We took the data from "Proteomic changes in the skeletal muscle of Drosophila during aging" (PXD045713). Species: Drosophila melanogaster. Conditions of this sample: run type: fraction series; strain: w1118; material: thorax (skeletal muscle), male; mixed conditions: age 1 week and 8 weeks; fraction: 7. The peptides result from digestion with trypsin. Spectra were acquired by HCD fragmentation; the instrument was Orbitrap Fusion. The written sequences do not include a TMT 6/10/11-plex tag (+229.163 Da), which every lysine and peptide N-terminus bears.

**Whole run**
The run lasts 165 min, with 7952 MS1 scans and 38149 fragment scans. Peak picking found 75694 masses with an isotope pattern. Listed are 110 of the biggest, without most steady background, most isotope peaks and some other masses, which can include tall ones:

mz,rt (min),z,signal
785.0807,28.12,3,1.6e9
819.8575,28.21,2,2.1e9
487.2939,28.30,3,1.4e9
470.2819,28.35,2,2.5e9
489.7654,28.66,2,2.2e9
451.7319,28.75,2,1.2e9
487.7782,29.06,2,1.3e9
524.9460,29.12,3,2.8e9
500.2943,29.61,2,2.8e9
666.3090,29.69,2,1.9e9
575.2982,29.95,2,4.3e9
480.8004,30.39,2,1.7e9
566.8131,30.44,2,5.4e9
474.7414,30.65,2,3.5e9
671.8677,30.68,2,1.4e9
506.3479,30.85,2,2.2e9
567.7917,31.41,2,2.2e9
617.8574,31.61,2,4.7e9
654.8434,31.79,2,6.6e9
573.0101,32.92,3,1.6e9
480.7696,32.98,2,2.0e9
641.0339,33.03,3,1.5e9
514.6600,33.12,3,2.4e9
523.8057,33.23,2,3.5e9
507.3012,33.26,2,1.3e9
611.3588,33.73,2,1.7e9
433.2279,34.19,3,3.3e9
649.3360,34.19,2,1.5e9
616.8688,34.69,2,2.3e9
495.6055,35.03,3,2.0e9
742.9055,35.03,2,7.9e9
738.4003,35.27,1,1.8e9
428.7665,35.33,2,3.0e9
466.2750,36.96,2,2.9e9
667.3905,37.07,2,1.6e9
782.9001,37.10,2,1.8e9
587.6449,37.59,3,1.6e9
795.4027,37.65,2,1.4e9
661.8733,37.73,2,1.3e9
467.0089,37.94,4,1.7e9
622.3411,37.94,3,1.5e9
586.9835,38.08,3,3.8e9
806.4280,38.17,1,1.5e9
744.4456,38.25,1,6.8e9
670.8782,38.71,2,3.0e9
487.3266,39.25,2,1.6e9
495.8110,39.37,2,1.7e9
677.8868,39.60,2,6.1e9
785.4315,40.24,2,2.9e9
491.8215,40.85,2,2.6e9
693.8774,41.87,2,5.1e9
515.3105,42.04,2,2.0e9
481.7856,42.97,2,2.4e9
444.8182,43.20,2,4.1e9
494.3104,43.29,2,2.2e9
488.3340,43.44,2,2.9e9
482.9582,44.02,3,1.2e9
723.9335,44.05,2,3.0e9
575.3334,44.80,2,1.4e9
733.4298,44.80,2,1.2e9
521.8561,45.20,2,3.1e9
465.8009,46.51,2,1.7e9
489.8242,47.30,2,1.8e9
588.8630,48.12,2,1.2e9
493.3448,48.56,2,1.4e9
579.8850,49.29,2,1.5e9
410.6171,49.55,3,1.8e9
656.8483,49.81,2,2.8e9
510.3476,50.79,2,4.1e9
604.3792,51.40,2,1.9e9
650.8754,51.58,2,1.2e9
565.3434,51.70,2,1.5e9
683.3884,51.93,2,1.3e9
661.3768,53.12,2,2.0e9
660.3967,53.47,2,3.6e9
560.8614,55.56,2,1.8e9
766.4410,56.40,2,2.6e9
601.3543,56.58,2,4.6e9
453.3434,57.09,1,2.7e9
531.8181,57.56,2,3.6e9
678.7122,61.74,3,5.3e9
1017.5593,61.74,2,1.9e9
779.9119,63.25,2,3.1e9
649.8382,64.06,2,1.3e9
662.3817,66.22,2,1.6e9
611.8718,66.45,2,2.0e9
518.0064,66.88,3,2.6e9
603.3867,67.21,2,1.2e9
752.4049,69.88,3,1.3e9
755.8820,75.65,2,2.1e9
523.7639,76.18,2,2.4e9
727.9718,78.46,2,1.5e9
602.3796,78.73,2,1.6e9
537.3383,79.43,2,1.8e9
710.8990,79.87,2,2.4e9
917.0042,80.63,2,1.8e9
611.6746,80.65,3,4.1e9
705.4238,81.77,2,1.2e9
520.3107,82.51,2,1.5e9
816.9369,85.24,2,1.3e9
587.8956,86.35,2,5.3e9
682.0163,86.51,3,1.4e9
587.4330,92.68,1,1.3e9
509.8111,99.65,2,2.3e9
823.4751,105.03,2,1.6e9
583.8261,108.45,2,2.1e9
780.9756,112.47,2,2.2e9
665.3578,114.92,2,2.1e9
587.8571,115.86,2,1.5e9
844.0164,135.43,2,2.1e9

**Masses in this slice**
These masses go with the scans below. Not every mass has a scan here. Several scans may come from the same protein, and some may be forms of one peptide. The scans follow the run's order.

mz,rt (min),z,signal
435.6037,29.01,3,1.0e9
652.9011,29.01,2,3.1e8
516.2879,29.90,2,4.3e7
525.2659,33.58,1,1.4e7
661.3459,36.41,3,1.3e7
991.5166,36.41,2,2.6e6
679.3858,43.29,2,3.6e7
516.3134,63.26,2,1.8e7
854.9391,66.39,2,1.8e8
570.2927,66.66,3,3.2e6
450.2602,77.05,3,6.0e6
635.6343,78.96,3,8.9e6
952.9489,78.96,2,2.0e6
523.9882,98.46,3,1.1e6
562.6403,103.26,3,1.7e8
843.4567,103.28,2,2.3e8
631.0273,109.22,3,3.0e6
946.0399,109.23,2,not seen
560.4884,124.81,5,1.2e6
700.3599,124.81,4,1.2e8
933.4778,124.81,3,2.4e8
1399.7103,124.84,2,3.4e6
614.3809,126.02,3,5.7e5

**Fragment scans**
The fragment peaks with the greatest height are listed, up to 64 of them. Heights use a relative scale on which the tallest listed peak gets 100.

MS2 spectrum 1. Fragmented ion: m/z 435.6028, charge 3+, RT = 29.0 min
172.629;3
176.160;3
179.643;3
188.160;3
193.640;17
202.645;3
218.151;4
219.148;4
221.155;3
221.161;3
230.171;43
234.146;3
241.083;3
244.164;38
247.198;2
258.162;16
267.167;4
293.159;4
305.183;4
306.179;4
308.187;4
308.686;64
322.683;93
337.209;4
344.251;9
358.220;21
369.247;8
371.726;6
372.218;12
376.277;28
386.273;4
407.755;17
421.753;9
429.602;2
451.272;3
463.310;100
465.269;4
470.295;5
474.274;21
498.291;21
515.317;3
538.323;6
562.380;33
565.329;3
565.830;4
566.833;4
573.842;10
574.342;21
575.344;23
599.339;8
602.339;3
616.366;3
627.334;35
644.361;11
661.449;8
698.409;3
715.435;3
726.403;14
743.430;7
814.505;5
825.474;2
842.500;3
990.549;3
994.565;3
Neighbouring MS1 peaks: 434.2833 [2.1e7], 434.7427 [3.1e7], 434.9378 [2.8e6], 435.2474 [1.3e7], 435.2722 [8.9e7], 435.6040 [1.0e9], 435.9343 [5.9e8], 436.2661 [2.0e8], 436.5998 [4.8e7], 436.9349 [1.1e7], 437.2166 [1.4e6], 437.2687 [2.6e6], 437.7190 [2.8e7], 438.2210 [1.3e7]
Rank 1: REEVVSK (very strong, 99%)
From: Protein Obscurin (Obsc, A8DYP0)
Matched peaks: 193.640 = b1²⁺; 221.155 = y4³⁺; 230.171 = whole tag; 258.162 = b2²⁺; 322.683 = b3²⁺; 372.218 = b4²⁺; 376.277 = y1; 386.273 = b1; 421.753 = b5²⁺; 429.602 = precursor-H2O³⁺; 463.310 = y2; 465.269 = b6²⁺; 498.291 = b2-NH3; 515.317 = b2; 562.380 = y3; 616.366 = a3; 627.334 = b3-NH3; 644.361 = b3; 661.449 = y4; 715.435 = a4; 726.403 = b4-NH3; 743.430 = b4; 814.505 = a5; 825.474 = b5-NH3; 842.500 = b5

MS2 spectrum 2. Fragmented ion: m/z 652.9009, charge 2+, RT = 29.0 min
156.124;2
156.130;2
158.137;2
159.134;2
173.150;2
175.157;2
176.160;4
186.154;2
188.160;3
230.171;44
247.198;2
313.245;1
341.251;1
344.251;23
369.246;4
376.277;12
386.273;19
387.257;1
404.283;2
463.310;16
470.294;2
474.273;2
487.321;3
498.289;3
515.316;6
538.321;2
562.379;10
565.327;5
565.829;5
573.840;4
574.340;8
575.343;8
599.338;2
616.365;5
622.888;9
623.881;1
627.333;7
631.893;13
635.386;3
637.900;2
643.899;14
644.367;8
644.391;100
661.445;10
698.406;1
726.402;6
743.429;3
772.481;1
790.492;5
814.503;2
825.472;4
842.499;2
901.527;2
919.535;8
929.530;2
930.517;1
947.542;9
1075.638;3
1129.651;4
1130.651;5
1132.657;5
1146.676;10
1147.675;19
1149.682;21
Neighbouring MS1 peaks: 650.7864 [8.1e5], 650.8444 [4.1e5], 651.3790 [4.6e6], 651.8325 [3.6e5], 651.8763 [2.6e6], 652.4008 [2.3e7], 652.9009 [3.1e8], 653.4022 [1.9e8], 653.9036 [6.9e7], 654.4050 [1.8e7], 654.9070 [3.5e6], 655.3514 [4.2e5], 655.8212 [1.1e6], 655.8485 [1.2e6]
Same neutral mass as scan 1, at another charge and at about the same time. The peaks in common include scan 1's b1, b2, b4, b5, y1, y2, y3 and y4.
Rank 1: REEVVSK (very strong, 99%)
From: Protein Obscurin (Obsc, A8DYP0)
Matched peaks: 230.171 = whole tag; 376.277 = y1; 386.273 = b1; 463.310 = y2; 487.321 = a2; 498.289 = b2-NH3; 515.316 = b2; 562.379 = y3; 616.365 = a3; 627.333 = b3-NH3; 643.899 = precursor-H2O²⁺; 644.391 = precursor-NH3²⁺; 661.445 = y4; 726.402 = b4-NH3; 743.429 = b4; 772.481 = y5-H2O; 790.492 = y5; 814.503 = a5; 825.472 = b5-NH3; 842.499 = b5; 901.527 = y6-H2O; 919.535 = y6; 929.530 = b6

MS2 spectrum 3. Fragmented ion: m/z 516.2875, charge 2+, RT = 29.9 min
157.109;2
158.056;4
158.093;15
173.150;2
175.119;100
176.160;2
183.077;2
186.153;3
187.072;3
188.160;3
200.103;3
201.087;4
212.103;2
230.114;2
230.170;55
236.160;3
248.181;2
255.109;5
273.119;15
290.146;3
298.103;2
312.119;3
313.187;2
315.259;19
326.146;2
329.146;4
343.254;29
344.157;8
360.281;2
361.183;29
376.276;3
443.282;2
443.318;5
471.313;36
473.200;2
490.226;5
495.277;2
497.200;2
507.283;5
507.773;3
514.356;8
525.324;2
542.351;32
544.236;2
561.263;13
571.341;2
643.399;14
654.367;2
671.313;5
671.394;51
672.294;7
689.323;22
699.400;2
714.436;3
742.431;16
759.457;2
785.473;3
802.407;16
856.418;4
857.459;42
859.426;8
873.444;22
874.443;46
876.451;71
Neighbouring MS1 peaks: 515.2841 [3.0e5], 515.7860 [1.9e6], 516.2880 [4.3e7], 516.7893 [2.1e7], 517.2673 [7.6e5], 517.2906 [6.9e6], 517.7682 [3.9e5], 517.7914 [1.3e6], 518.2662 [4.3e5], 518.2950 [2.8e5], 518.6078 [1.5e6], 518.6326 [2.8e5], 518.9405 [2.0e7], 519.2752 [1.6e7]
Rank 1: LQAEADR (very strong, 99%)
From: CDP-diacylglycerol--glycerol-3-phosphate 3-phosphatidyltransferase (PGS1, Q8SYL0)
Matched peaks: 157.109 = y1-H2O; 158.093 = y1-NH3; 175.119 = y1; 183.077 = int. AE-H2O; 187.072 = int. AD; 200.103 = int. QA; 201.087 = int. AE; 230.170 = whole tag; 273.119 = y2-NH3; 290.146 = y2; 315.259 = a1; 329.146 = int. QAE; 343.254 = b1; 344.157 = y3-NH3; 361.183 = y3; 443.318 = a2; 471.313 = b2; 473.200 = y4-NH3; 490.226 = y4; 507.283 = precursor-H2O²⁺; 507.773 = precursor-NH3²⁺; 514.356 = a3; 525.324 = b3-NH3; 542.351 = b3; 544.236 = y5-NH3; 561.263 = y5; 643.399 = a4; 654.367 = b4-NH3; 671.313 = y6-H2O; 671.394 = b4; 672.294 = y6-NH3; 689.323 = y6; 714.436 = a5; 742.431 = b5; 857.459 = b6

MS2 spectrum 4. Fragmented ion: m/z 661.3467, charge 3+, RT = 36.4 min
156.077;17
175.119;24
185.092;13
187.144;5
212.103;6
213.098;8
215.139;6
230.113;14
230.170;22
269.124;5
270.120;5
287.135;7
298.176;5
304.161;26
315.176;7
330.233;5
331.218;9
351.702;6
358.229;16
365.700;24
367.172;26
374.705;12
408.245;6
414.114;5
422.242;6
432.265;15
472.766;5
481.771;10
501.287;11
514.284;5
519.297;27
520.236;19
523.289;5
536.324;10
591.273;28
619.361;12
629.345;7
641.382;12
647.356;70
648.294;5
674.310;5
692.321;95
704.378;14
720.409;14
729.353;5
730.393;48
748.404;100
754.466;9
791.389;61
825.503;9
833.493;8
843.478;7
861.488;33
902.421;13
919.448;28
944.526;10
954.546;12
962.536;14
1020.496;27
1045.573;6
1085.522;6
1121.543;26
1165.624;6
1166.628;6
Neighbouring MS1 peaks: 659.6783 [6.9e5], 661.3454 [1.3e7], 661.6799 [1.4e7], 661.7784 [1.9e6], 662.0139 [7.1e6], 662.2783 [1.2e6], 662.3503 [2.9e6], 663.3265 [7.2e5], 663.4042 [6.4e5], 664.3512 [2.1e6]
Rank 1: TTSQTLTTQVTASEER (very strong, 99%)
From: Uncharacterized protein, isoform G (CG14261, A0A0B4LHR8)
Matched peaks: 175.119 = y1; 187.144 = int. TL-CO; 212.103 = int. QT-H2O; 215.139 = int. TL; 230.113 = int. QT; 230.170 = whole tag; 287.135 = y2-NH3; 304.161 = y2; 331.218 = b1; 432.265 = b2; 501.287 = b3-H2O; 519.297 = b3; 520.236 = y4; 591.273 = y5; 619.361 = a4; 629.345 = b4-H2O; 647.356 = b4; 674.310 = y6-H2O; 692.321 = y6; 720.409 = a5; 730.393 = b5-H2O; 748.404 = b5; 791.389 = y7; 833.493 = a6; 843.478 = b6-H2O; 861.488 = b6; 902.421 = y8-NH3; 919.448 = y8; 944.526 = b7-H2O; 962.536 = b7; 1020.496 = y9; 1045.573 = b8-H2O; 1121.543 = y10

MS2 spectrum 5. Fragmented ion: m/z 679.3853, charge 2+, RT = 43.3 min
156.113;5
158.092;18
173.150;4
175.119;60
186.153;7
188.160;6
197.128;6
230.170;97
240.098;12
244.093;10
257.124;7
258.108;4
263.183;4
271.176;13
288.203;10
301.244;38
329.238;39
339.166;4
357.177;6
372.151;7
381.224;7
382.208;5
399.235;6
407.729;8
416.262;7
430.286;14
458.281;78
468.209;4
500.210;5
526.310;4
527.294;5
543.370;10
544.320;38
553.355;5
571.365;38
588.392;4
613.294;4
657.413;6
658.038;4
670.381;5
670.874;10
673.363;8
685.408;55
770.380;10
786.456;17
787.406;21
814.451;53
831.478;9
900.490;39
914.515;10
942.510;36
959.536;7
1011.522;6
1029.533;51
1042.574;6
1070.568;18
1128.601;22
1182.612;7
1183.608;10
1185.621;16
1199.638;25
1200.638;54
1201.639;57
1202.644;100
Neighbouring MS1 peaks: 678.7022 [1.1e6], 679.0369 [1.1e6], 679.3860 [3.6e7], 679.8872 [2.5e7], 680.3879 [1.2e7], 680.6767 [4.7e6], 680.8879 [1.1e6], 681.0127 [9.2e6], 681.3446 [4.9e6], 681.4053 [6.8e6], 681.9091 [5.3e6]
Rank 1: VEINEQQLR (very strong, 99%)
From: Ribosome-recycling factor, mitochondrial (mRRF1, Q8T0M6)
Matched peaks: 158.092 = y1-NH3; 175.119 = y1; 230.170 = whole tag; 240.098 = int. EQ-H2O; 244.093 = int. NE; 257.124 = int. QQ; 258.108 = int. EQ; 271.176 = y2-NH3; 288.203 = y2; 301.244 = a1; 329.238 = b1; 339.166 = int. EIN-H2O; 357.177 = int. EIN; 372.151 = int. NEQ; 399.235 = y3-NH3; 416.262 = y3; 430.286 = a2; 458.281 = b2; 500.210 = int. NEQQ; 526.310 = y4-H2O; 527.294 = y4-NH3; 543.370 = a3; 544.320 = y4; 553.355 = b3-H2O; 571.365 = b3; 657.413 = a4; 670.381 = precursor-H2O²⁺; 670.874 = precursor-NH3²⁺; 673.363 = y5; 685.408 = b4; 770.380 = y6-NH3; 786.456 = a5; 787.406 = y6; 814.451 = b5; 900.490 = y7; 914.515 = a6; 942.510 = b6; 1011.522 = y8-H2O; 1029.533 = y8; 1042.574 = a7; 1070.568 = b7

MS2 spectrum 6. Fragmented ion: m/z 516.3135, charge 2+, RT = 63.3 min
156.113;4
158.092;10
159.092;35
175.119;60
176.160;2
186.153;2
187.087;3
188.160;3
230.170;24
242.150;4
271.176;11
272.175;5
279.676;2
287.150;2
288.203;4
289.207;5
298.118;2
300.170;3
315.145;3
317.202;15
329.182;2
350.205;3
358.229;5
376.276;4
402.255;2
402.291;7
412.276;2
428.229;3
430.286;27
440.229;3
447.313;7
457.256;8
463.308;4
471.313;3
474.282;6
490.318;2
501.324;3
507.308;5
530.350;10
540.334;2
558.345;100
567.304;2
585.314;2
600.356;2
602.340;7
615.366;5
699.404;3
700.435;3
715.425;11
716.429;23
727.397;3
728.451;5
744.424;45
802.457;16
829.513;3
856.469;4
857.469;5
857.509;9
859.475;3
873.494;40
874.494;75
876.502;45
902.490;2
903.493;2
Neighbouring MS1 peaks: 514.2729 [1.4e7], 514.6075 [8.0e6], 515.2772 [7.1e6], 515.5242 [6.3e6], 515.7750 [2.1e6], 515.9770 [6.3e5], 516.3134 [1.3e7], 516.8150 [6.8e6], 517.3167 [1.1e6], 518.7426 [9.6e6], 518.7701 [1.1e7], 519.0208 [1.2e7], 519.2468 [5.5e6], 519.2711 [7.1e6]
Rank 1: SLAGWLR (very strong, 99%)
From: HDC06109 (HDC06109, Q6IGK2)
Matched peaks: 158.092 = y1-NH3; 159.092 = immonium W; 175.119 = y1; 230.170 = whole tag; 242.150 = int. LAG; 271.176 = y2-NH3; 272.175 = int. WL-CO; 288.203 = y2; 289.207 = a1; 300.170 = int. WL; 315.145 = int. AGW; 317.202 = b1; 402.291 = a2; 412.276 = b2-H2O; 428.229 = int. LAGW; 430.286 = b2; 457.256 = y3-NH3; 474.282 = y3; 501.324 = b3; 507.308 = precursor-H2O²⁺; 530.350 = a4; 540.334 = b4-H2O; 558.345 = b4; 585.314 = y5-NH3; 602.340 = y5; 715.425 = y6; 716.429 = a5; 744.424 = b5; 829.513 = a6; 857.509 = b6

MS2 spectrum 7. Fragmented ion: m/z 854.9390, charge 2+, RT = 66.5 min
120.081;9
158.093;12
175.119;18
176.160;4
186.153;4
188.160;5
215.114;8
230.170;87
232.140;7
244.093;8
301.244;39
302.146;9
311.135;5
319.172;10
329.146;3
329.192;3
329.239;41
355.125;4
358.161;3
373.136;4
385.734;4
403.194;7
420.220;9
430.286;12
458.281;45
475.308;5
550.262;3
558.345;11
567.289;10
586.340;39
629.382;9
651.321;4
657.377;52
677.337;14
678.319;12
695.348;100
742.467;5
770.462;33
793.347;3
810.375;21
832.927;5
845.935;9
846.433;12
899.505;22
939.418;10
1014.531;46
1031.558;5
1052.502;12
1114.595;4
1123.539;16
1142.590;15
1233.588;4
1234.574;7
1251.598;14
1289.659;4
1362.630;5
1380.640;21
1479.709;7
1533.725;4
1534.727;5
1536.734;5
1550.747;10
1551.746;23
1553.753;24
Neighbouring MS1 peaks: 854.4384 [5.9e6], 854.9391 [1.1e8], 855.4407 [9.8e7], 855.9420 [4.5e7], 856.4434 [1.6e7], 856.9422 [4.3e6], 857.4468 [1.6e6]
Rank 1: VEQALEDQFTSGR (very strong, 99%)
From: Small ribosomal subunit protein eS8 (RpS8, Q8MLY8)
Matched peaks: 120.081 = immonium F; 158.093 = y1-NH3; 175.119 = y1; 215.114 = y2-NH3; 230.170 = whole tag; 232.140 = y2; 244.093 = int. DQ; 301.244 = a1; 302.146 = y3-NH3; 311.135 = int. EQA-H2O; 319.172 = y3; 329.146 = int. EQA; 329.239 = b1; 355.125 = int. EDQ-H2O; 358.161 = int. LED; 373.136 = int. EDQ; 403.194 = y4-NH3; 420.220 = y4; 430.286 = a2; 458.281 = b2; 550.262 = y5-NH3; 558.345 = a3; 567.289 = y5; 586.340 = b3; 629.382 = a4; 657.377 = b4; 677.337 = y6-H2O; 678.319 = y6-NH3; 695.348 = y6; 742.467 = a5; 770.462 = b5; 793.347 = y7-NH3; 810.375 = y7; 845.935 = precursor-H2O²⁺; 846.433 = precursor-NH3²⁺; 899.505 = b6; 939.418 = y8; 1014.531 = b7; 1052.502 = y9; 1114.595 = a8; 1123.539 = y10; 1142.590 = b8; 1233.588 = y11-H2O; 1234.574 = y11-NH3; 1251.598 = y11; 1289.659 = b9; 1362.630 = y12-H2O; 1380.640 = y12

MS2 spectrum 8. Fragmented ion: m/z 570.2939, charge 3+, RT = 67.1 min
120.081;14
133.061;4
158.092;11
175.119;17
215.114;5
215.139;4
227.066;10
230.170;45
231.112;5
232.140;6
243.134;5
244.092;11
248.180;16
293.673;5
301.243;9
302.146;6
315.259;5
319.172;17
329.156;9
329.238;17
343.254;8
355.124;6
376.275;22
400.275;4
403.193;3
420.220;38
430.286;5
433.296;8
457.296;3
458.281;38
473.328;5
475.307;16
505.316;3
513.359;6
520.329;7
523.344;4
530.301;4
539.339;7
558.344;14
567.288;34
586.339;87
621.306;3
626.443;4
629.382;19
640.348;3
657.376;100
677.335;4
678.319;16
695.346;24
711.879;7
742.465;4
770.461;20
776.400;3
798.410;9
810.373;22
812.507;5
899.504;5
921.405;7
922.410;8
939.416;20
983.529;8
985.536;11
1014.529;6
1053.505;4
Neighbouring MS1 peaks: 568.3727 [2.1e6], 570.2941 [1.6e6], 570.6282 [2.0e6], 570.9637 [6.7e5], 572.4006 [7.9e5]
Same neutral mass as scan 7, at another charge. The peaks in common include that scan's y1, y2, y3, y4, y5, y6, y7 and y8.
Rank 1: VEQALEDQFTSGR (very strong, 99%)
From: Small ribosomal subunit protein eS8 (RpS8, Q8MLY8)
Matched peaks: 120.081 = immonium F; 158.092 = y1-NH3; 175.119 = y1; 215.114 = y2-NH3; 215.139 = int. LE-CO; 230.170 = whole tag; 232.140 = y2; 243.134 = int. LE; 244.092 = int. DQ; 301.243 = a1; 302.146 = y3-NH3; 319.172 = y3; 329.238 = b1; 403.193 = y4-NH3; 420.220 = y4; 430.286 = a2; 458.281 = b2; 558.344 = a3; 567.288 = y5; 586.339 = b3; 629.382 = a4; 640.348 = b4-NH3; 657.376 = b4; 677.335 = y6-H2O; 678.319 = y6-NH3; 695.346 = y6; 742.465 = a5; 770.461 = b5; 810.373 = y7; 899.504 = b6; 921.405 = y8-H2O; 922.410 = y8-H2O isotope; 939.416 = y8; 1014.529 = b7

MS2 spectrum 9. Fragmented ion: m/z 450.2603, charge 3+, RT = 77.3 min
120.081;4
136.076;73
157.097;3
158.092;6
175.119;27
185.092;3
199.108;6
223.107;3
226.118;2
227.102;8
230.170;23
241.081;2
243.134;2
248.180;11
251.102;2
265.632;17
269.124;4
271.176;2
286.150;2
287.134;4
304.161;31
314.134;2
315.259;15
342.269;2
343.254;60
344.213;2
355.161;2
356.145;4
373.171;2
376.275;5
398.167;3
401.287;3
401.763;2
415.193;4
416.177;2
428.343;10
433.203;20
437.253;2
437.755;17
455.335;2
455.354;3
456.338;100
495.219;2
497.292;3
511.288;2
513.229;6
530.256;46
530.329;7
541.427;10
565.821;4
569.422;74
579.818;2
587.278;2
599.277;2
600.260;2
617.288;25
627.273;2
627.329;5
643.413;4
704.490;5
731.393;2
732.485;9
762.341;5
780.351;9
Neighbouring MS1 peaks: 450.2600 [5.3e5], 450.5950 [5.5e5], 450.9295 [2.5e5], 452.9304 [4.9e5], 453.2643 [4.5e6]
Rank 1: LLLYSPEER (very strong, 99%)
From: Protein Obscurin (Obsc, A8DYP0)
Matched peaks: 136.076 = immonium Y; 157.097 = int. SP-CO; 158.092 = y1-NH3; 175.119 = y1; 185.092 = int. SP; 199.108 = int. PE-CO; 223.107 = int. YS-CO; 227.102 = int. PE; 230.170 = whole tag; 251.102 = int. YS; 265.632 = y4²⁺; 286.150 = y2-H2O; 287.134 = y2-NH3; 304.161 = y2; 314.134 = int. SPE; 315.259 = a1; 343.254 = b1; 356.145 = int. PEE; 415.193 = y3-H2O; 416.177 = y3-NH3; 428.343 = a2; 433.203 = y3; 456.338 = b2; 513.229 = y4-NH3; 530.256 = y4; 541.427 = a3; 569.422 = b3; 599.277 = y5-H2O; 600.260 = y5-NH3; 617.288 = y5; 704.490 = a4; 732.485 = b4; 762.341 = y6-H2O; 780.351 = y6

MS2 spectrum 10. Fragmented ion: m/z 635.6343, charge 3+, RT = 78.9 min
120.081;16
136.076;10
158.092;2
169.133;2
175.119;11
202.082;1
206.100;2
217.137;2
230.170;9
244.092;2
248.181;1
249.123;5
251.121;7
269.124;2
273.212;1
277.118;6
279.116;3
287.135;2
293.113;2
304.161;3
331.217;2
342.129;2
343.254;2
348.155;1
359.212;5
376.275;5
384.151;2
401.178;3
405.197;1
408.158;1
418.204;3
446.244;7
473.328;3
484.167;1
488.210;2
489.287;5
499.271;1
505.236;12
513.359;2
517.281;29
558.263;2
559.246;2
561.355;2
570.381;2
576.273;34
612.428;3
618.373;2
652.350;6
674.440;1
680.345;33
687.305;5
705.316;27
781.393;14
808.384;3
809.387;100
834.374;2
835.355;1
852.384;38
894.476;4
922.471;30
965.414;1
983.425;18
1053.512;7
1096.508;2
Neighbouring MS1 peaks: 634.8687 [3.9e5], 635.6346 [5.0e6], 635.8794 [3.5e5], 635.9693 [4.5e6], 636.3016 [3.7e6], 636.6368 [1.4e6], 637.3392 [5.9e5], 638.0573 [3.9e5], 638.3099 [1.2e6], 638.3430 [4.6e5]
Rank 1: ESAYEIMFEASNER (very strong, 99%)
From: Actin-related protein 10, isoform A (Arp10, Q9VWE8)
Matched peaks: 120.081 = immonium F; 136.076 = immonium Y; 158.092 = y1-NH3; 175.119 = y1; 202.082 = int. SN; 230.170 = whole tag; 244.092 = int. NE; 249.123 = int. FE-CO; 251.121 = int. MF-CO; 277.118 = int. FE; 279.116 = int. MF; 287.135 = y2-NH3; 293.113 = int. YE; 304.161 = y2; 331.217 = a1; 348.155 = int. FEA; 359.212 = b1; 401.178 = y3-NH3; 408.158 = int. MFE; 418.204 = y3; 446.244 = b2; 488.210 = y4-NH3; 489.287 = a3; 499.271 = b3-H2O; 505.236 = y4; 517.281 = b3; 558.263 = y5-H2O; 559.246 = y5-NH3; 576.273 = y5; 652.350 = a4; 680.345 = b4; 687.305 = y6-H2O; 705.316 = y6; 781.393 = a5; 809.387 = b5; 834.374 = y7-H2O; 835.355 = y7-NH3; 852.384 = y7; 894.476 = a6; 922.471 = b6; 965.414 = y8-H2O; 983.425 = y8; 1053.512 = b7; 1096.508 = y9

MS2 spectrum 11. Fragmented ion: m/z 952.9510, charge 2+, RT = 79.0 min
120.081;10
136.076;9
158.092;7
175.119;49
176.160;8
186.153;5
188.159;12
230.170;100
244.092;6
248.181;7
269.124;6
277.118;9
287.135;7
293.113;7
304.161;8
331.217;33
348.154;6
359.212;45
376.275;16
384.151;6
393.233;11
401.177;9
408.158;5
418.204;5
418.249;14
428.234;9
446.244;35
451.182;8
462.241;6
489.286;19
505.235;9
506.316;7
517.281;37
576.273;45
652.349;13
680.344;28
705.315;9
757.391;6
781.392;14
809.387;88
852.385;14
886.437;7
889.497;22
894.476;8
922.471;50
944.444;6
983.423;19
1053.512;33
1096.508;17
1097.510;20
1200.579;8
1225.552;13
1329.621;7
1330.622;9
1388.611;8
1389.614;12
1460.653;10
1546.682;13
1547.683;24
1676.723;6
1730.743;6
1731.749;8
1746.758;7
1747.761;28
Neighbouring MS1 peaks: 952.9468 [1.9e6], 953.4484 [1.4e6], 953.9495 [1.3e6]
The same neutral mass as scan 10, in a different charge state and at about the same time. The peaks in common include that scan's y2, y3, y4, y5, y6, y7, y8 and y9.
Rank 1: ESAYEIMFEASNER (very strong, 99%)
From: Actin-related protein 10, isoform A (Arp10, Q9VWE8)
Matched peaks: 120.081 = immonium F; 136.076 = immonium Y; 158.092 = y1-NH3; 175.119 = y1; 230.170 = whole tag; 244.092 = int. NE; 277.118 = int. FE; 287.135 = y2-NH3; 293.113 = int. YE; 304.161 = y2; 331.217 = a1; 348.154 = int. FEA; 359.212 = b1; 401.177 = y3-NH3; 408.158 = int. MFE; 418.204 = y3; 418.249 = a2; 428.234 = b2-H2O; 446.244 = b2; 451.182 = int. SAYE; 489.286 = a3; 505.235 = y4; 517.281 = b3; 576.273 = y5; 652.349 = a4; 680.344 = b4; 705.315 = y6; 781.392 = a5; 809.387 = b5; 852.385 = y7; 894.476 = a6; 922.471 = b6; 983.423 = y8; 1053.512 = b7; 1096.508 = y9; 1097.510 = y9 isotope; 1200.579 = b8; 1225.552 = y10; 1329.621 = b9; 1330.622 = b9 isotope; 1388.611 = y11; 1389.614 = y11 isotope; 1546.682 = y13; 1547.683 = y13 isotope

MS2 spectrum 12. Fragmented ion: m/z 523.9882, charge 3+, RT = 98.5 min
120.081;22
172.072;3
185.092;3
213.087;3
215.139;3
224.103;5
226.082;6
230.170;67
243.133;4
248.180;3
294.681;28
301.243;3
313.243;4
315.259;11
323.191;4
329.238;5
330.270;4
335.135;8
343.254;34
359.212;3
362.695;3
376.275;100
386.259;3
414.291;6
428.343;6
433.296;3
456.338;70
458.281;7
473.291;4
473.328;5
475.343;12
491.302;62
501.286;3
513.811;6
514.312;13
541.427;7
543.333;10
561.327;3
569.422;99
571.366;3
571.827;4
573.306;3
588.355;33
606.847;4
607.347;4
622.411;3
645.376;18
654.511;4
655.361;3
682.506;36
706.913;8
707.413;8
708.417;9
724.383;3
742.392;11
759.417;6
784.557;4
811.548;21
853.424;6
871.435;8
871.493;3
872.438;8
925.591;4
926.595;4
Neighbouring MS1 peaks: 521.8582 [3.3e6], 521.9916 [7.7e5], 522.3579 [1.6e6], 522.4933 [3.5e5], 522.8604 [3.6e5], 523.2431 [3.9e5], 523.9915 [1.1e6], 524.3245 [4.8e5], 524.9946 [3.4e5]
Rank 1: LLLLENGPDK (strong, 90%)
From: Spondin-1 (fat-spondin, Q7KN04)
Matched peaks: 172.072 = int. NG; 185.092 = int. PD-CO; 213.087 = int. PD; 215.139 = int. LE-CO; 230.170 = whole tag; 243.133 = int. LE; 294.681 = y3²⁺; 315.259 = a1; 323.191 = y4²⁺; 343.254 = b1; 376.275 = y1; 428.343 = a2; 456.338 = b2; 473.291 = y2-H2O; 491.302 = y2; 541.427 = a3; 569.422 = b3; 588.355 = y3; 645.376 = y4; 654.511 = a4; 682.506 = b4; 742.392 = y5-NH3; 759.417 = y5; 811.548 = b5; 871.435 = y6-NH3; 872.438 = y6-NH3 isotope; 925.591 = b6; 926.595 = b6 isotope

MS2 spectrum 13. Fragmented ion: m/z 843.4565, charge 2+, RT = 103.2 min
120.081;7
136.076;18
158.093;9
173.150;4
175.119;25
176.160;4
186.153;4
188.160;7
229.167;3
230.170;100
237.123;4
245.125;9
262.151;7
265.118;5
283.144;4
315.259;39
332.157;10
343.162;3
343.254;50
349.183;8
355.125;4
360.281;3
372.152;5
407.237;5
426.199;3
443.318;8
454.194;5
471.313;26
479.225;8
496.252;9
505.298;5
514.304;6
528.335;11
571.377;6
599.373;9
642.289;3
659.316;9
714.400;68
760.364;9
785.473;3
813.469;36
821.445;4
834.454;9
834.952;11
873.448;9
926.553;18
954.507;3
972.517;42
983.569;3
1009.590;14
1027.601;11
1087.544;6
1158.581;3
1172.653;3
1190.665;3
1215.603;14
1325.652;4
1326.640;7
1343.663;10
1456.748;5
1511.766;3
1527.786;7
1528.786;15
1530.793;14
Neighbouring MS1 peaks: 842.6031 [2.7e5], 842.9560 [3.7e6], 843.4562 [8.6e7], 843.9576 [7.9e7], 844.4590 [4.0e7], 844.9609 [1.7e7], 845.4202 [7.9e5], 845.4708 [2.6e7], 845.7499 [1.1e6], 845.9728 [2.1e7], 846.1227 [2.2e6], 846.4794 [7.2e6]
Rank 1: LQGADVLTYFSSR (very strong, 99%)
From: Protein Obscurin (Obsc, A8DYP0)
Matched peaks: 120.081 = immonium F; 136.076 = immonium Y; 158.093 = y1-NH3; 175.119 = y1; 230.170 = whole tag; 237.123 = int. TY-CO; 245.125 = y2-NH3; 262.151 = y2; 265.118 = int. TY; 315.259 = a1; 332.157 = y3-NH3; 343.162 = int. GADV; 343.254 = b1; 349.183 = y3; 372.152 = int. QGAD; 443.318 = a2; 471.313 = b2; 479.225 = y4-NH3; 496.252 = y4; 528.335 = b3; 571.377 = a4; 599.373 = b4; 642.289 = y5-NH3; 659.316 = y5; 714.400 = b5; 760.364 = y6; 785.473 = a6; 813.469 = b6; 834.454 = precursor-H2O²⁺; 834.952 = precursor-NH3²⁺; 873.448 = y7; 926.553 = b7; 954.507 = y8-H2O; 972.517 = y8; 1009.590 = b8-H2O; 1027.601 = b8; 1087.544 = y9; 1158.581 = y10; 1172.653 = b9-H2O; 1190.665 = b9; 1215.603 = y11; 1325.652 = y12-H2O; 1326.640 = y12-NH3; 1343.663 = y12

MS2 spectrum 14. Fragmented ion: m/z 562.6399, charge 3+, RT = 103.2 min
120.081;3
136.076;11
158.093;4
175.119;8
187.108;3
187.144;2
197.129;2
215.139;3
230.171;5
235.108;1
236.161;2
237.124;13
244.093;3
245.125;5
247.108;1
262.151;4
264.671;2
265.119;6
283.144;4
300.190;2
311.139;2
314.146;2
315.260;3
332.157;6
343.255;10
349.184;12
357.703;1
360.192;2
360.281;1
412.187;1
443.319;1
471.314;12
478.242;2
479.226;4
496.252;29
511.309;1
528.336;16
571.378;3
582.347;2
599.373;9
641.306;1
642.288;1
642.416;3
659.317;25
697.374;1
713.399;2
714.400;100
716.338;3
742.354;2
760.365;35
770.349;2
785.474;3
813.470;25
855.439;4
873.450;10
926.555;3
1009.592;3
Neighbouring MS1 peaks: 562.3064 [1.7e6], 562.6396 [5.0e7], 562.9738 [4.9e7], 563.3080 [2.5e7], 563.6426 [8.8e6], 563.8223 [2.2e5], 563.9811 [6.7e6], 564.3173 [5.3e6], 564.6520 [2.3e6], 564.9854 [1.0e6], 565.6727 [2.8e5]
Same neutral mass as scan 13, at another charge and at about the same time. Shared peaks include scan 13's b7, y1, y2, y3, y4, y5, y6 and y7.
Rank 1: LQGADVLTYFSSR (very strong, 99%)
From: Protein Obscurin (Obsc, A8DYP0)
Matched peaks: 120.081 = immonium F; 136.076 = immonium Y; 158.093 = y1-NH3; 175.119 = y1; 187.144 = int. LT-CO; 197.129 = int. LT-H2O; 215.139 = int. LT; 230.171 = whole tag; 235.108 = int. FS; 237.124 = int. TY-CO; 244.093 = int. GAD; 245.125 = y2-NH3; 247.108 = int. TY-H2O; 262.151 = y2; 265.119 = int. TY; 283.144 = int. YF-CO; 311.139 = int. YF; 315.260 = a1; 332.157 = y3-NH3; 343.255 = b1; 349.184 = y3; 412.187 = int. TYF; 443.319 = a2; 471.314 = b2; 478.242 = y4-H2O; 479.226 = y4-NH3; 496.252 = y4; 511.309 = b3-NH3; 528.336 = b3; 571.378 = a4; 582.347 = b4-NH3; 599.373 = b4; 641.306 = y5-H2O; 642.288 = y5-NH3; 659.317 = y5; 697.374 = b5-NH3; 714.400 = b5; 742.354 = y6-H2O; 760.365 = y6; 785.474 = a6; 813.470 = b6; 855.439 = y7-H2O; 873.450 = y7; 926.555 = b7; 1009.592 = b8-H2O

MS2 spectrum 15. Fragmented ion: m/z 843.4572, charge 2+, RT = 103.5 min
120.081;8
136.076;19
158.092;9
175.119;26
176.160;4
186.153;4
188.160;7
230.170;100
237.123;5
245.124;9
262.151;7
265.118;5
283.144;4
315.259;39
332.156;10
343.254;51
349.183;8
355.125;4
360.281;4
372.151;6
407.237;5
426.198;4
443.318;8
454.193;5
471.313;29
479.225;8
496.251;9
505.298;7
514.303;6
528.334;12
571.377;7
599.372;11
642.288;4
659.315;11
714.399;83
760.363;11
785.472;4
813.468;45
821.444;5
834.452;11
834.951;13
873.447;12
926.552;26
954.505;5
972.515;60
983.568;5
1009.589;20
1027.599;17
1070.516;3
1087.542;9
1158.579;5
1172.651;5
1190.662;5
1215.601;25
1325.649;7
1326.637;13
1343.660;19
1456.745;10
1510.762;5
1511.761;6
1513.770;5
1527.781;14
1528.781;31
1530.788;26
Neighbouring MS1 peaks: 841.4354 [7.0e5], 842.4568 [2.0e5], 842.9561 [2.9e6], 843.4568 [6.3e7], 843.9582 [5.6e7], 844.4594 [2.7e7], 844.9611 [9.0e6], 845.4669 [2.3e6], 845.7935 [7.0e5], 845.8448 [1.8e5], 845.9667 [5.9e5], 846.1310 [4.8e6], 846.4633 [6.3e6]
Same precursor as scan 13 and at about the same time. The peaks in common include scan 13's y5, y6, y7, y8, y9, y10, y11 and y12.
Rank 1: LQGADVLTYFSSR (very strong, 99%)
From: Protein Obscurin (Obsc, A8DYP0)
Matched peaks: 120.081 = immonium F; 136.076 = immonium Y; 158.092 = y1-NH3; 175.119 = y1; 230.170 = whole tag; 237.123 = int. TY-CO; 245.124 = y2-NH3; 262.151 = y2; 265.118 = int. TY; 315.259 = a1; 332.156 = y3-NH3; 343.254 = b1; 349.183 = y3; 372.151 = int. QGAD; 443.318 = a2; 471.313 = b2; 479.225 = y4-NH3; 496.251 = y4; 528.334 = b3; 571.377 = a4; 599.372 = b4; 642.288 = y5-NH3; 659.315 = y5; 714.399 = b5; 760.363 = y6; 785.472 = a6; 813.468 = b6; 834.452 = precursor-H2O²⁺; 834.951 = precursor-NH3²⁺; 873.447 = y7; 926.552 = b7; 954.505 = y8-H2O; 972.515 = y8; 1009.589 = b8-H2O; 1027.599 = b8; 1070.516 = y9-NH3; 1087.542 = y9; 1158.579 = y10; 1172.651 = b9-H2O; 1190.662 = b9; 1215.601 = y11; 1325.649 = y12-H2O; 1326.637 = y12-NH3; 1343.660 = y12

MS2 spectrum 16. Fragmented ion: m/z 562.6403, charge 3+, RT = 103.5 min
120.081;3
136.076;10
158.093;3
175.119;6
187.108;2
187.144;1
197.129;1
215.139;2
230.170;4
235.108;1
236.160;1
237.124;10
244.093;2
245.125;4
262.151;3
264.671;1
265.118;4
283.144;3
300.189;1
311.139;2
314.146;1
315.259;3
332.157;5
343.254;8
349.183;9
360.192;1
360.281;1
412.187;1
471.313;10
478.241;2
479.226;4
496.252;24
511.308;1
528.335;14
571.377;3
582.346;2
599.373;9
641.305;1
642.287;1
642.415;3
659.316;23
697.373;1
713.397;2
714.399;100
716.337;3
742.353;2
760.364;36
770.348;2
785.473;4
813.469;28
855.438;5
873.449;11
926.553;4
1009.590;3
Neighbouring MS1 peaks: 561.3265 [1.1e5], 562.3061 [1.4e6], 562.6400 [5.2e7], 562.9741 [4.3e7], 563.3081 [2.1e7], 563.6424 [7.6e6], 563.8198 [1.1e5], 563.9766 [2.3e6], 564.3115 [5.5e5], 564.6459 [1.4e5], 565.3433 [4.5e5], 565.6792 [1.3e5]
The same neutral mass as scan 13, at another charge and at about the same time. Recurring here: scan 13's b7, y1, y2, y3, y4, y5, y6 and y7.
Rank 1: LQGADVLTYFSSR (very strong, 99%)
From: Protein Obscurin (Obsc, A8DYP0)
Matched peaks: 120.081 = immonium F; 136.076 = immonium Y; 158.093 = y1-NH3; 175.119 = y1; 187.144 = int. LT-CO; 197.129 = int. LT-H2O; 215.139 = int. LT; 230.170 = whole tag; 235.108 = int. FS; 237.124 = int. TY-CO; 244.093 = int. GAD; 245.125 = y2-NH3; 262.151 = y2; 265.118 = int. TY; 283.144 = int. YF-CO; 311.139 = int. YF; 315.259 = a1; 332.157 = y3-NH3; 343.254 = b1; 349.183 = y3; 412.187 = int. TYF; 471.313 = b2; 478.241 = y4-H2O; 479.226 = y4-NH3; 496.252 = y4; 511.308 = b3-NH3; 528.335 = b3; 571.377 = a4; 582.346 = b4-NH3; 599.373 = b4; 641.305 = y5-H2O; 642.287 = y5-NH3; 659.316 = y5; 697.373 = b5-NH3; 714.399 = b5; 742.353 = y6-H2O; 760.364 = y6; 785.473 = a6; 813.469 = b6; 855.438 = y7-H2O; 873.449 = y7; 926.553 = b7; 1009.590 = b8-H2O

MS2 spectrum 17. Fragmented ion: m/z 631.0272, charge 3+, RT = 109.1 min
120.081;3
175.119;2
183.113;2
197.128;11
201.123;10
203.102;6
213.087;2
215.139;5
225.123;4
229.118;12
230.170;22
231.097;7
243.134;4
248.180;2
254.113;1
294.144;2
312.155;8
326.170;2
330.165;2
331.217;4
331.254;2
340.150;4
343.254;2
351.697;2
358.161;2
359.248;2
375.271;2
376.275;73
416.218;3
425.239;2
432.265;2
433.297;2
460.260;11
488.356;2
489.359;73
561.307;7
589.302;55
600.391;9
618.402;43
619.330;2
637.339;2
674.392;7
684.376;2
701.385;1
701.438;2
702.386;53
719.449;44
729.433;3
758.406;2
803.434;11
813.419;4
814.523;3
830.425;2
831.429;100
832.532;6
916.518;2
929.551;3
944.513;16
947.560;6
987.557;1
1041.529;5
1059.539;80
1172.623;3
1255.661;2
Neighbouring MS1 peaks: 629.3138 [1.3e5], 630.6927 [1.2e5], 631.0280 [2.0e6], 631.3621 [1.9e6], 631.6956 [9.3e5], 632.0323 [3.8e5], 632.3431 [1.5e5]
Rank 1: TEELELDLTELK (very strong, 99%)
From: FI19713p1 (Tmf, Q9W3V2)
Matched peaks: 197.128 = int. LT-H2O; 201.123 = int. LD-CO; 203.102 = int. TE-CO; 213.087 = int. TE-H2O; 215.139 = int. LT; 225.123 = int. EL-H2O; 229.118 = int. LD; 230.170 = whole tag; 231.097 = int. TE; 243.134 = int. EL; 312.155 = int. DLT-H2O; 330.165 = int. DLT; 331.217 = b1; 340.150 = int. ELD-H2O; 358.161 = int. ELD; 359.248 = y1-NH3; 376.275 = y1; 432.265 = a2; 460.260 = b2; 489.359 = y2; 561.307 = a3; 589.302 = b3; 600.391 = y3-H2O; 618.402 = y3; 674.392 = a4; 684.376 = b4-H2O; 701.438 = y4-H2O; 702.386 = b4; 719.449 = y4; 803.434 = a5; 813.419 = b5-H2O; 814.523 = y5-H2O; 831.429 = b5; 832.532 = y5; 916.518 = a6; 929.551 = y6-H2O; 944.513 = b6; 947.560 = y6; 1041.529 = b7-H2O; 1059.539 = b7; 1172.623 = b8; 1255.661 = b9-H2O

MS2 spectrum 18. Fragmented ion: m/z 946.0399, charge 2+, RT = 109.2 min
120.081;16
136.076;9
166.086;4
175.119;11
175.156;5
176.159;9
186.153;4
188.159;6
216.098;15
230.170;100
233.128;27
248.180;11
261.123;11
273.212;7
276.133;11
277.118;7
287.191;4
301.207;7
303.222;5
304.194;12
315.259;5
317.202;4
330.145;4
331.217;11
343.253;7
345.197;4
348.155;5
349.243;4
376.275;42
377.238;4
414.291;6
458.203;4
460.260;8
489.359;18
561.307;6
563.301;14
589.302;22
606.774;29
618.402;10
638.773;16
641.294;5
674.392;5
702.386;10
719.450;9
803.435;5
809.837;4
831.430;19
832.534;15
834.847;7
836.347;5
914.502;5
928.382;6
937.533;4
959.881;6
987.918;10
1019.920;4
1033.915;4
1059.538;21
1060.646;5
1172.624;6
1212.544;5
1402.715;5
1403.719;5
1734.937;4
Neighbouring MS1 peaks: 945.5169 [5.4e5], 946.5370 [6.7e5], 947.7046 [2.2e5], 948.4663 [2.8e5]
Same neutral mass as scan 17, at another charge and at about the same time. Shared peaks include scan 17's b5, b7, b8, y1, y2, y3, y4 and y5.
Rank 1: TEELELDLTELK (very strong, 99%)
From: FI19713p1 (Tmf, Q9W3V2)
Matched peaks: 230.170 = whole tag; 303.222 = a1; 331.217 = b1; 376.275 = y1; 460.260 = b2; 489.359 = y2; 561.307 = a3; 589.302 = b3; 618.402 = y3; 674.392 = a4; 702.386 = b4; 719.450 = y4; 803.435 = a5; 831.430 = b5; 832.534 = y5; 1059.538 = b7; 1060.646 = y7; 1172.624 = b8; 1402.715 = b10; 1403.719 = b10 isotope

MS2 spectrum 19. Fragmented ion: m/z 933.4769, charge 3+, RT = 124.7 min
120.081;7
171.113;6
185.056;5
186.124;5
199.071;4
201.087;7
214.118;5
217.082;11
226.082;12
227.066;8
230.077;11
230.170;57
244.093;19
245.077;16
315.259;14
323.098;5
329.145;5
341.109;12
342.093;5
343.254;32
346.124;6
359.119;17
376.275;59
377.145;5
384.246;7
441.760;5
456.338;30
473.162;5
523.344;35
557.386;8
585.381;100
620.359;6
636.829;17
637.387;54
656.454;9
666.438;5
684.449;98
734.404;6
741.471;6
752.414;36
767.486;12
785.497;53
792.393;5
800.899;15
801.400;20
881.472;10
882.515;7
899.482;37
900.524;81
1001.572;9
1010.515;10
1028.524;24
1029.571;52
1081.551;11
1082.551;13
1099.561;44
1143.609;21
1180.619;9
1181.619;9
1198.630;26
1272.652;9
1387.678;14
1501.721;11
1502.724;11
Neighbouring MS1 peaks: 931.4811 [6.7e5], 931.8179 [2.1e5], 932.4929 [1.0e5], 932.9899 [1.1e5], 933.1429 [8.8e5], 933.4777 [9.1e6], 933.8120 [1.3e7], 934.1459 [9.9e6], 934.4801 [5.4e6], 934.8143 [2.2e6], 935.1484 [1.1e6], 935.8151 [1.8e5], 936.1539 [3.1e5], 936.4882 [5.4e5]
Rank 1: ILEVTDENEDNVVAEFDNFK (very strong, 99%)
From: Protein Obscurin (Obsc, A8DYP0)
Matched peaks: 120.081 = immonium F; 171.113 = int. VA; 186.124 = int. NV-CO; 199.071 = int. TD-H2O; 201.087 = int. AE; 214.118 = int. NV; 217.082 = int. TD; 226.082 = int. EN-H2O; 227.066 = int. DE-H2O; 230.077 = int. DN; 230.170 = whole tag; 244.093 = int. EN; 245.077 = int. DE; 315.259 = a1; 329.145 = int. DNV; 341.109 = int. DEN-H2O; 343.254 = b1; 346.124 = int. TDE; 359.119 = int. DEN; 376.275 = y1; 377.145 = int. FDN; 456.338 = b2; 473.162 = int. NEDN; 523.344 = y2; 557.386 = a3; 585.381 = b3; 620.359 = y3-NH3; 637.387 = y3; 656.454 = a4; 666.438 = b4-H2O; 684.449 = b4; 734.404 = y4-H2O; 752.414 = y4; 767.486 = b5-H2O; 785.497 = b5; 881.472 = y5-H2O; 882.515 = b6-H2O; 899.482 = y5; 900.524 = b6; 1001.572 = a7; 1010.515 = y6-H2O; 1028.524 = y6; 1029.571 = b7; 1081.551 = y7-H2O; 1082.551 = y7-H2O isotope; 1099.561 = y7; 1143.609 = b8; 1180.619 = y8-H2O; 1181.619 = y8-H2O isotope; 1198.630 = y8; 1272.652 = b9; 1387.678 = b10; 1501.721 = b11; 1502.724 = b11 isotope

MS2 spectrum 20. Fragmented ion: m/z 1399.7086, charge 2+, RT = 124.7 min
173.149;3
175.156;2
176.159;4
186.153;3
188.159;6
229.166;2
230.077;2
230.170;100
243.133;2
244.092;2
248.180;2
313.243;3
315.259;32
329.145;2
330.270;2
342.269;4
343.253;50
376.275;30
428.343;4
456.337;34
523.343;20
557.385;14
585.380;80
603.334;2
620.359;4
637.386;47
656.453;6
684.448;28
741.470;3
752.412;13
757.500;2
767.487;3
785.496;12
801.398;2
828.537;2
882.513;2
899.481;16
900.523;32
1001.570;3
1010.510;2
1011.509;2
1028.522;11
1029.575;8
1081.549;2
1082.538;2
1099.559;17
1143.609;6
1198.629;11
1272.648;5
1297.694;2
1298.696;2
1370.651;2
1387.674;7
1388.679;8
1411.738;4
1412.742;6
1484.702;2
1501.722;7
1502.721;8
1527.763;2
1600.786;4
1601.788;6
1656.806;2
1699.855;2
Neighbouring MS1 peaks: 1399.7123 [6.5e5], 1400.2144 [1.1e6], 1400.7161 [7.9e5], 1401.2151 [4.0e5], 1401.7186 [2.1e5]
The same neutral mass as scan 19, in a different charge state and at about the same time. Shared peaks include scan 19's y1, y2, y3, y4, y5, y6, y7 and y8.
Rank 1: ILEVTDENEDNVVAEFDNFK (very strong, 99%)
From: Protein Obscurin (Obsc, A8DYP0)
Matched peaks: 230.077 = int. DN; 230.170 = whole tag; 243.133 = int. LE; 244.092 = int. EN; 315.259 = a1; 329.145 = int. DNV; 343.253 = b1; 376.275 = y1; 428.343 = a2; 456.337 = b2; 523.343 = y2; 557.385 = a3; 585.380 = b3; 620.359 = y3-NH3; 637.386 = y3; 656.453 = a4; 684.448 = b4; 752.412 = y4; 757.500 = a5; 767.487 = b5-H2O; 785.496 = b5; 882.513 = b6-H2O; 899.481 = y5; 900.523 = b6; 1010.510 = y6-H2O; 1011.509 = y6-H2O isotope; 1028.522 = y6; 1081.549 = y7-H2O; 1082.538 = y7-NH3; 1099.559 = y7; 1143.609 = b8; 1198.629 = y8; 1272.648 = b9; 1297.694 = y9; 1298.696 = y9 isotope; 1370.651 = b10-NH3; 1387.674 = b10; 1388.679 = b10 isotope; 1411.738 = y10; 1412.742 = y10 isotope; 1484.702 = b11-NH3; 1501.722 = b11; 1502.721 = b11 isotope; 1600.786 = b12; 1601.788 = b12 isotope; 1699.855 = b13

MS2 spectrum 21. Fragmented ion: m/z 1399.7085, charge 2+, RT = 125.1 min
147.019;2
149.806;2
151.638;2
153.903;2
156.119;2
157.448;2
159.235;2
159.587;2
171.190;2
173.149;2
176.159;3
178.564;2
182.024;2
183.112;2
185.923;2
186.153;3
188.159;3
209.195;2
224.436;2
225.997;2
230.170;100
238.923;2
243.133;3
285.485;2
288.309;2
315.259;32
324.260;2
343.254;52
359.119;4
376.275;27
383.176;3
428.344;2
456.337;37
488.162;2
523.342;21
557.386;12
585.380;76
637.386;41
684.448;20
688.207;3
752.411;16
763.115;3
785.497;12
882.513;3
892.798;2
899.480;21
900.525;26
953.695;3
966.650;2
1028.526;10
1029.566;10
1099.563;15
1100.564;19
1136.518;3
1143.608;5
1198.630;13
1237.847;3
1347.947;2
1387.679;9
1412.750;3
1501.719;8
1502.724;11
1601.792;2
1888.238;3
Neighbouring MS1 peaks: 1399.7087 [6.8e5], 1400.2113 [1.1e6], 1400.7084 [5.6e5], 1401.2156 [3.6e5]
The same precursor as scan 20 and at about the same time. Shared peaks include scan 20's y1, y2, y3, y4, y5, y6, y7 and y8.
Rank 1: ILEVTDENEDNVVAEFDNFK (very strong, 99%)
From: Protein Obscurin (Obsc, A8DYP0)
Matched peaks: 230.170 = whole tag; 243.133 = int. LE; 315.259 = a1; 343.254 = b1; 359.119 = int. DEN; 376.275 = y1; 428.344 = a2; 456.337 = b2; 488.162 = int. DENE; 523.342 = y2; 557.386 = a3; 585.380 = b3; 637.386 = y3; 684.448 = b4; 752.411 = y4; 785.497 = b5; 882.513 = b6-H2O; 899.480 = y5; 900.525 = b6; 1028.526 = y6; 1029.566 = b7; 1099.563 = y7; 1100.564 = y7 isotope; 1143.608 = b8; 1198.630 = y8; 1387.679 = b10; 1501.719 = b11; 1502.724 = b11 isotope

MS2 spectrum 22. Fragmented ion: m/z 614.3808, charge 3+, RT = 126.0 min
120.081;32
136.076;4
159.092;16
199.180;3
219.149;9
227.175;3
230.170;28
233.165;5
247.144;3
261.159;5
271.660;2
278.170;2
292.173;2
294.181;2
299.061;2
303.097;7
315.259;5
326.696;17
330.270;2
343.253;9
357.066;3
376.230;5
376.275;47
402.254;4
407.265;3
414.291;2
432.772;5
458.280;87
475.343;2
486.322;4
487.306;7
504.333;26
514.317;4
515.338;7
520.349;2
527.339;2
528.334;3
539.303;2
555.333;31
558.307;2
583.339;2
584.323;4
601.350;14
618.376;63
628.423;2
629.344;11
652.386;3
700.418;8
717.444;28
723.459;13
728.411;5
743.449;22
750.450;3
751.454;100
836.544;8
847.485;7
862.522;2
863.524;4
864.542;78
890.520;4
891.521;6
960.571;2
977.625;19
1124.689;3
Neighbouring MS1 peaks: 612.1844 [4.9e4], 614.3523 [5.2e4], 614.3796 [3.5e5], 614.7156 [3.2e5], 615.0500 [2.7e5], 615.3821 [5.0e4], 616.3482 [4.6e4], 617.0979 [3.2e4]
Rank 1: IDPPVIIFVNQK (very strong, 99%)
From: Probable ATP-dependent RNA helicase DDX23 (Dmel\CG10333, Q9VJ74)
Matched peaks: 120.081 = immonium F; 199.180 = int. II-CO; 219.149 = int. FV-CO; 227.175 = int. II; 230.170 = whole tag; 233.165 = int. IF-CO; 247.144 = int. FV; 261.159 = int. IF; 294.181 = int. PPV; 315.259 = a1; 343.253 = b1; 376.275 = y1; 407.265 = int. PPVI; 458.280 = b2; 486.322 = y2-H2O; 487.306 = y2-NH3; 504.333 = y2; 520.349 = int. PPVII; 527.339 = a3; 555.333 = b3; 601.350 = y3-NH3; 618.376 = y3; 652.386 = b4; 700.418 = y4-NH3; 717.444 = y4; 723.459 = a5; 751.454 = b5; 836.544 = a6; 847.485 = y5-NH3; 864.542 = b6; 960.571 = y6-NH3; 977.625 = b7; 1124.689 = b8

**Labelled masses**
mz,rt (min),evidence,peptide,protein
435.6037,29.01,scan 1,REEVVSK,Obsc
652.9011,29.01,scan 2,REEVVSK,Obsc
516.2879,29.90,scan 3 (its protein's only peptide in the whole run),LQAEADR,PGS1 (rests on one peptide)
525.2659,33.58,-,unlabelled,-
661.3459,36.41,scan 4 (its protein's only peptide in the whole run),TTSQTLTTQVTASEER,"Uncharacterized protein, isoform G (A0A0B4LHR8) (rests on one peptide)"
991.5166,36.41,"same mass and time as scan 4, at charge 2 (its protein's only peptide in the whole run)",TTSQTLTTQVTASEER,"Uncharacterized protein, isoform G (A0A0B4LHR8) (rests on one peptide)"
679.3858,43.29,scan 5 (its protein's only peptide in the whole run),VEINEQQLR,mRRF1 (rests on one peptide)
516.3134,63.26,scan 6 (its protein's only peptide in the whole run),SLAGWLR,HDC06109 (Q6IGK2) (rests on one peptide)
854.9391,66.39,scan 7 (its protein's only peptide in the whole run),VEQALEDQFTSGR,RpS8 (rests on one peptide)
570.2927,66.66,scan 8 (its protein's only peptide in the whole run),VEQALEDQFTSGR,RpS8 (rests on one peptide)
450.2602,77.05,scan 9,LLLYSPEER,Obsc
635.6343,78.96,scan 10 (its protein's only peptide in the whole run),ESAYEIMFEASNER,Arp10 (rests on one peptide)
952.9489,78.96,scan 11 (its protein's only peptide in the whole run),ESAYEIMFEASNER,Arp10 (rests on one peptide)
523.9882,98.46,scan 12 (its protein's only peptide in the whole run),LLLLENGPDK,fat-spondin (rests on one peptide)
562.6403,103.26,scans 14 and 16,LQGADVLTYFSSR,Obsc
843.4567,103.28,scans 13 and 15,LQGADVLTYFSSR,Obsc
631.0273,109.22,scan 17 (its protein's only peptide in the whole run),TEELELDLTELK,Tmf (rests on one peptide)
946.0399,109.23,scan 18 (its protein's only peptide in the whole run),TEELELDLTELK,Tmf (rests on one peptide)
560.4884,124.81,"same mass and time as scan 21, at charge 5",ILEVTDENEDNVVAEFDNFK,Obsc
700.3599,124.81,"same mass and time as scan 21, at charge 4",ILEVTDENEDNVVAEFDNFK,Obsc
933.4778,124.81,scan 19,ILEVTDENEDNVVAEFDNFK,Obsc
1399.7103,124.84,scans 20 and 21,ILEVTDENEDNVVAEFDNFK,Obsc
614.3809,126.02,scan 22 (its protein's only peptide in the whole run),IDPPVIIFVNQK,Probable ATP-dependent RNA helicase DDX23 (Q9VJ74) (rests on one peptide)

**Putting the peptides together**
- Scans 1, 2, 9, 13, 14, 15, 16, 19, 20 and 21: 4 peptides of Protein Obscurin (Obsc, A8DYP0). These scans cover residues 3420-3428, 3520-3526, 3927-3946 and 3975-3987 of its 4218 residues.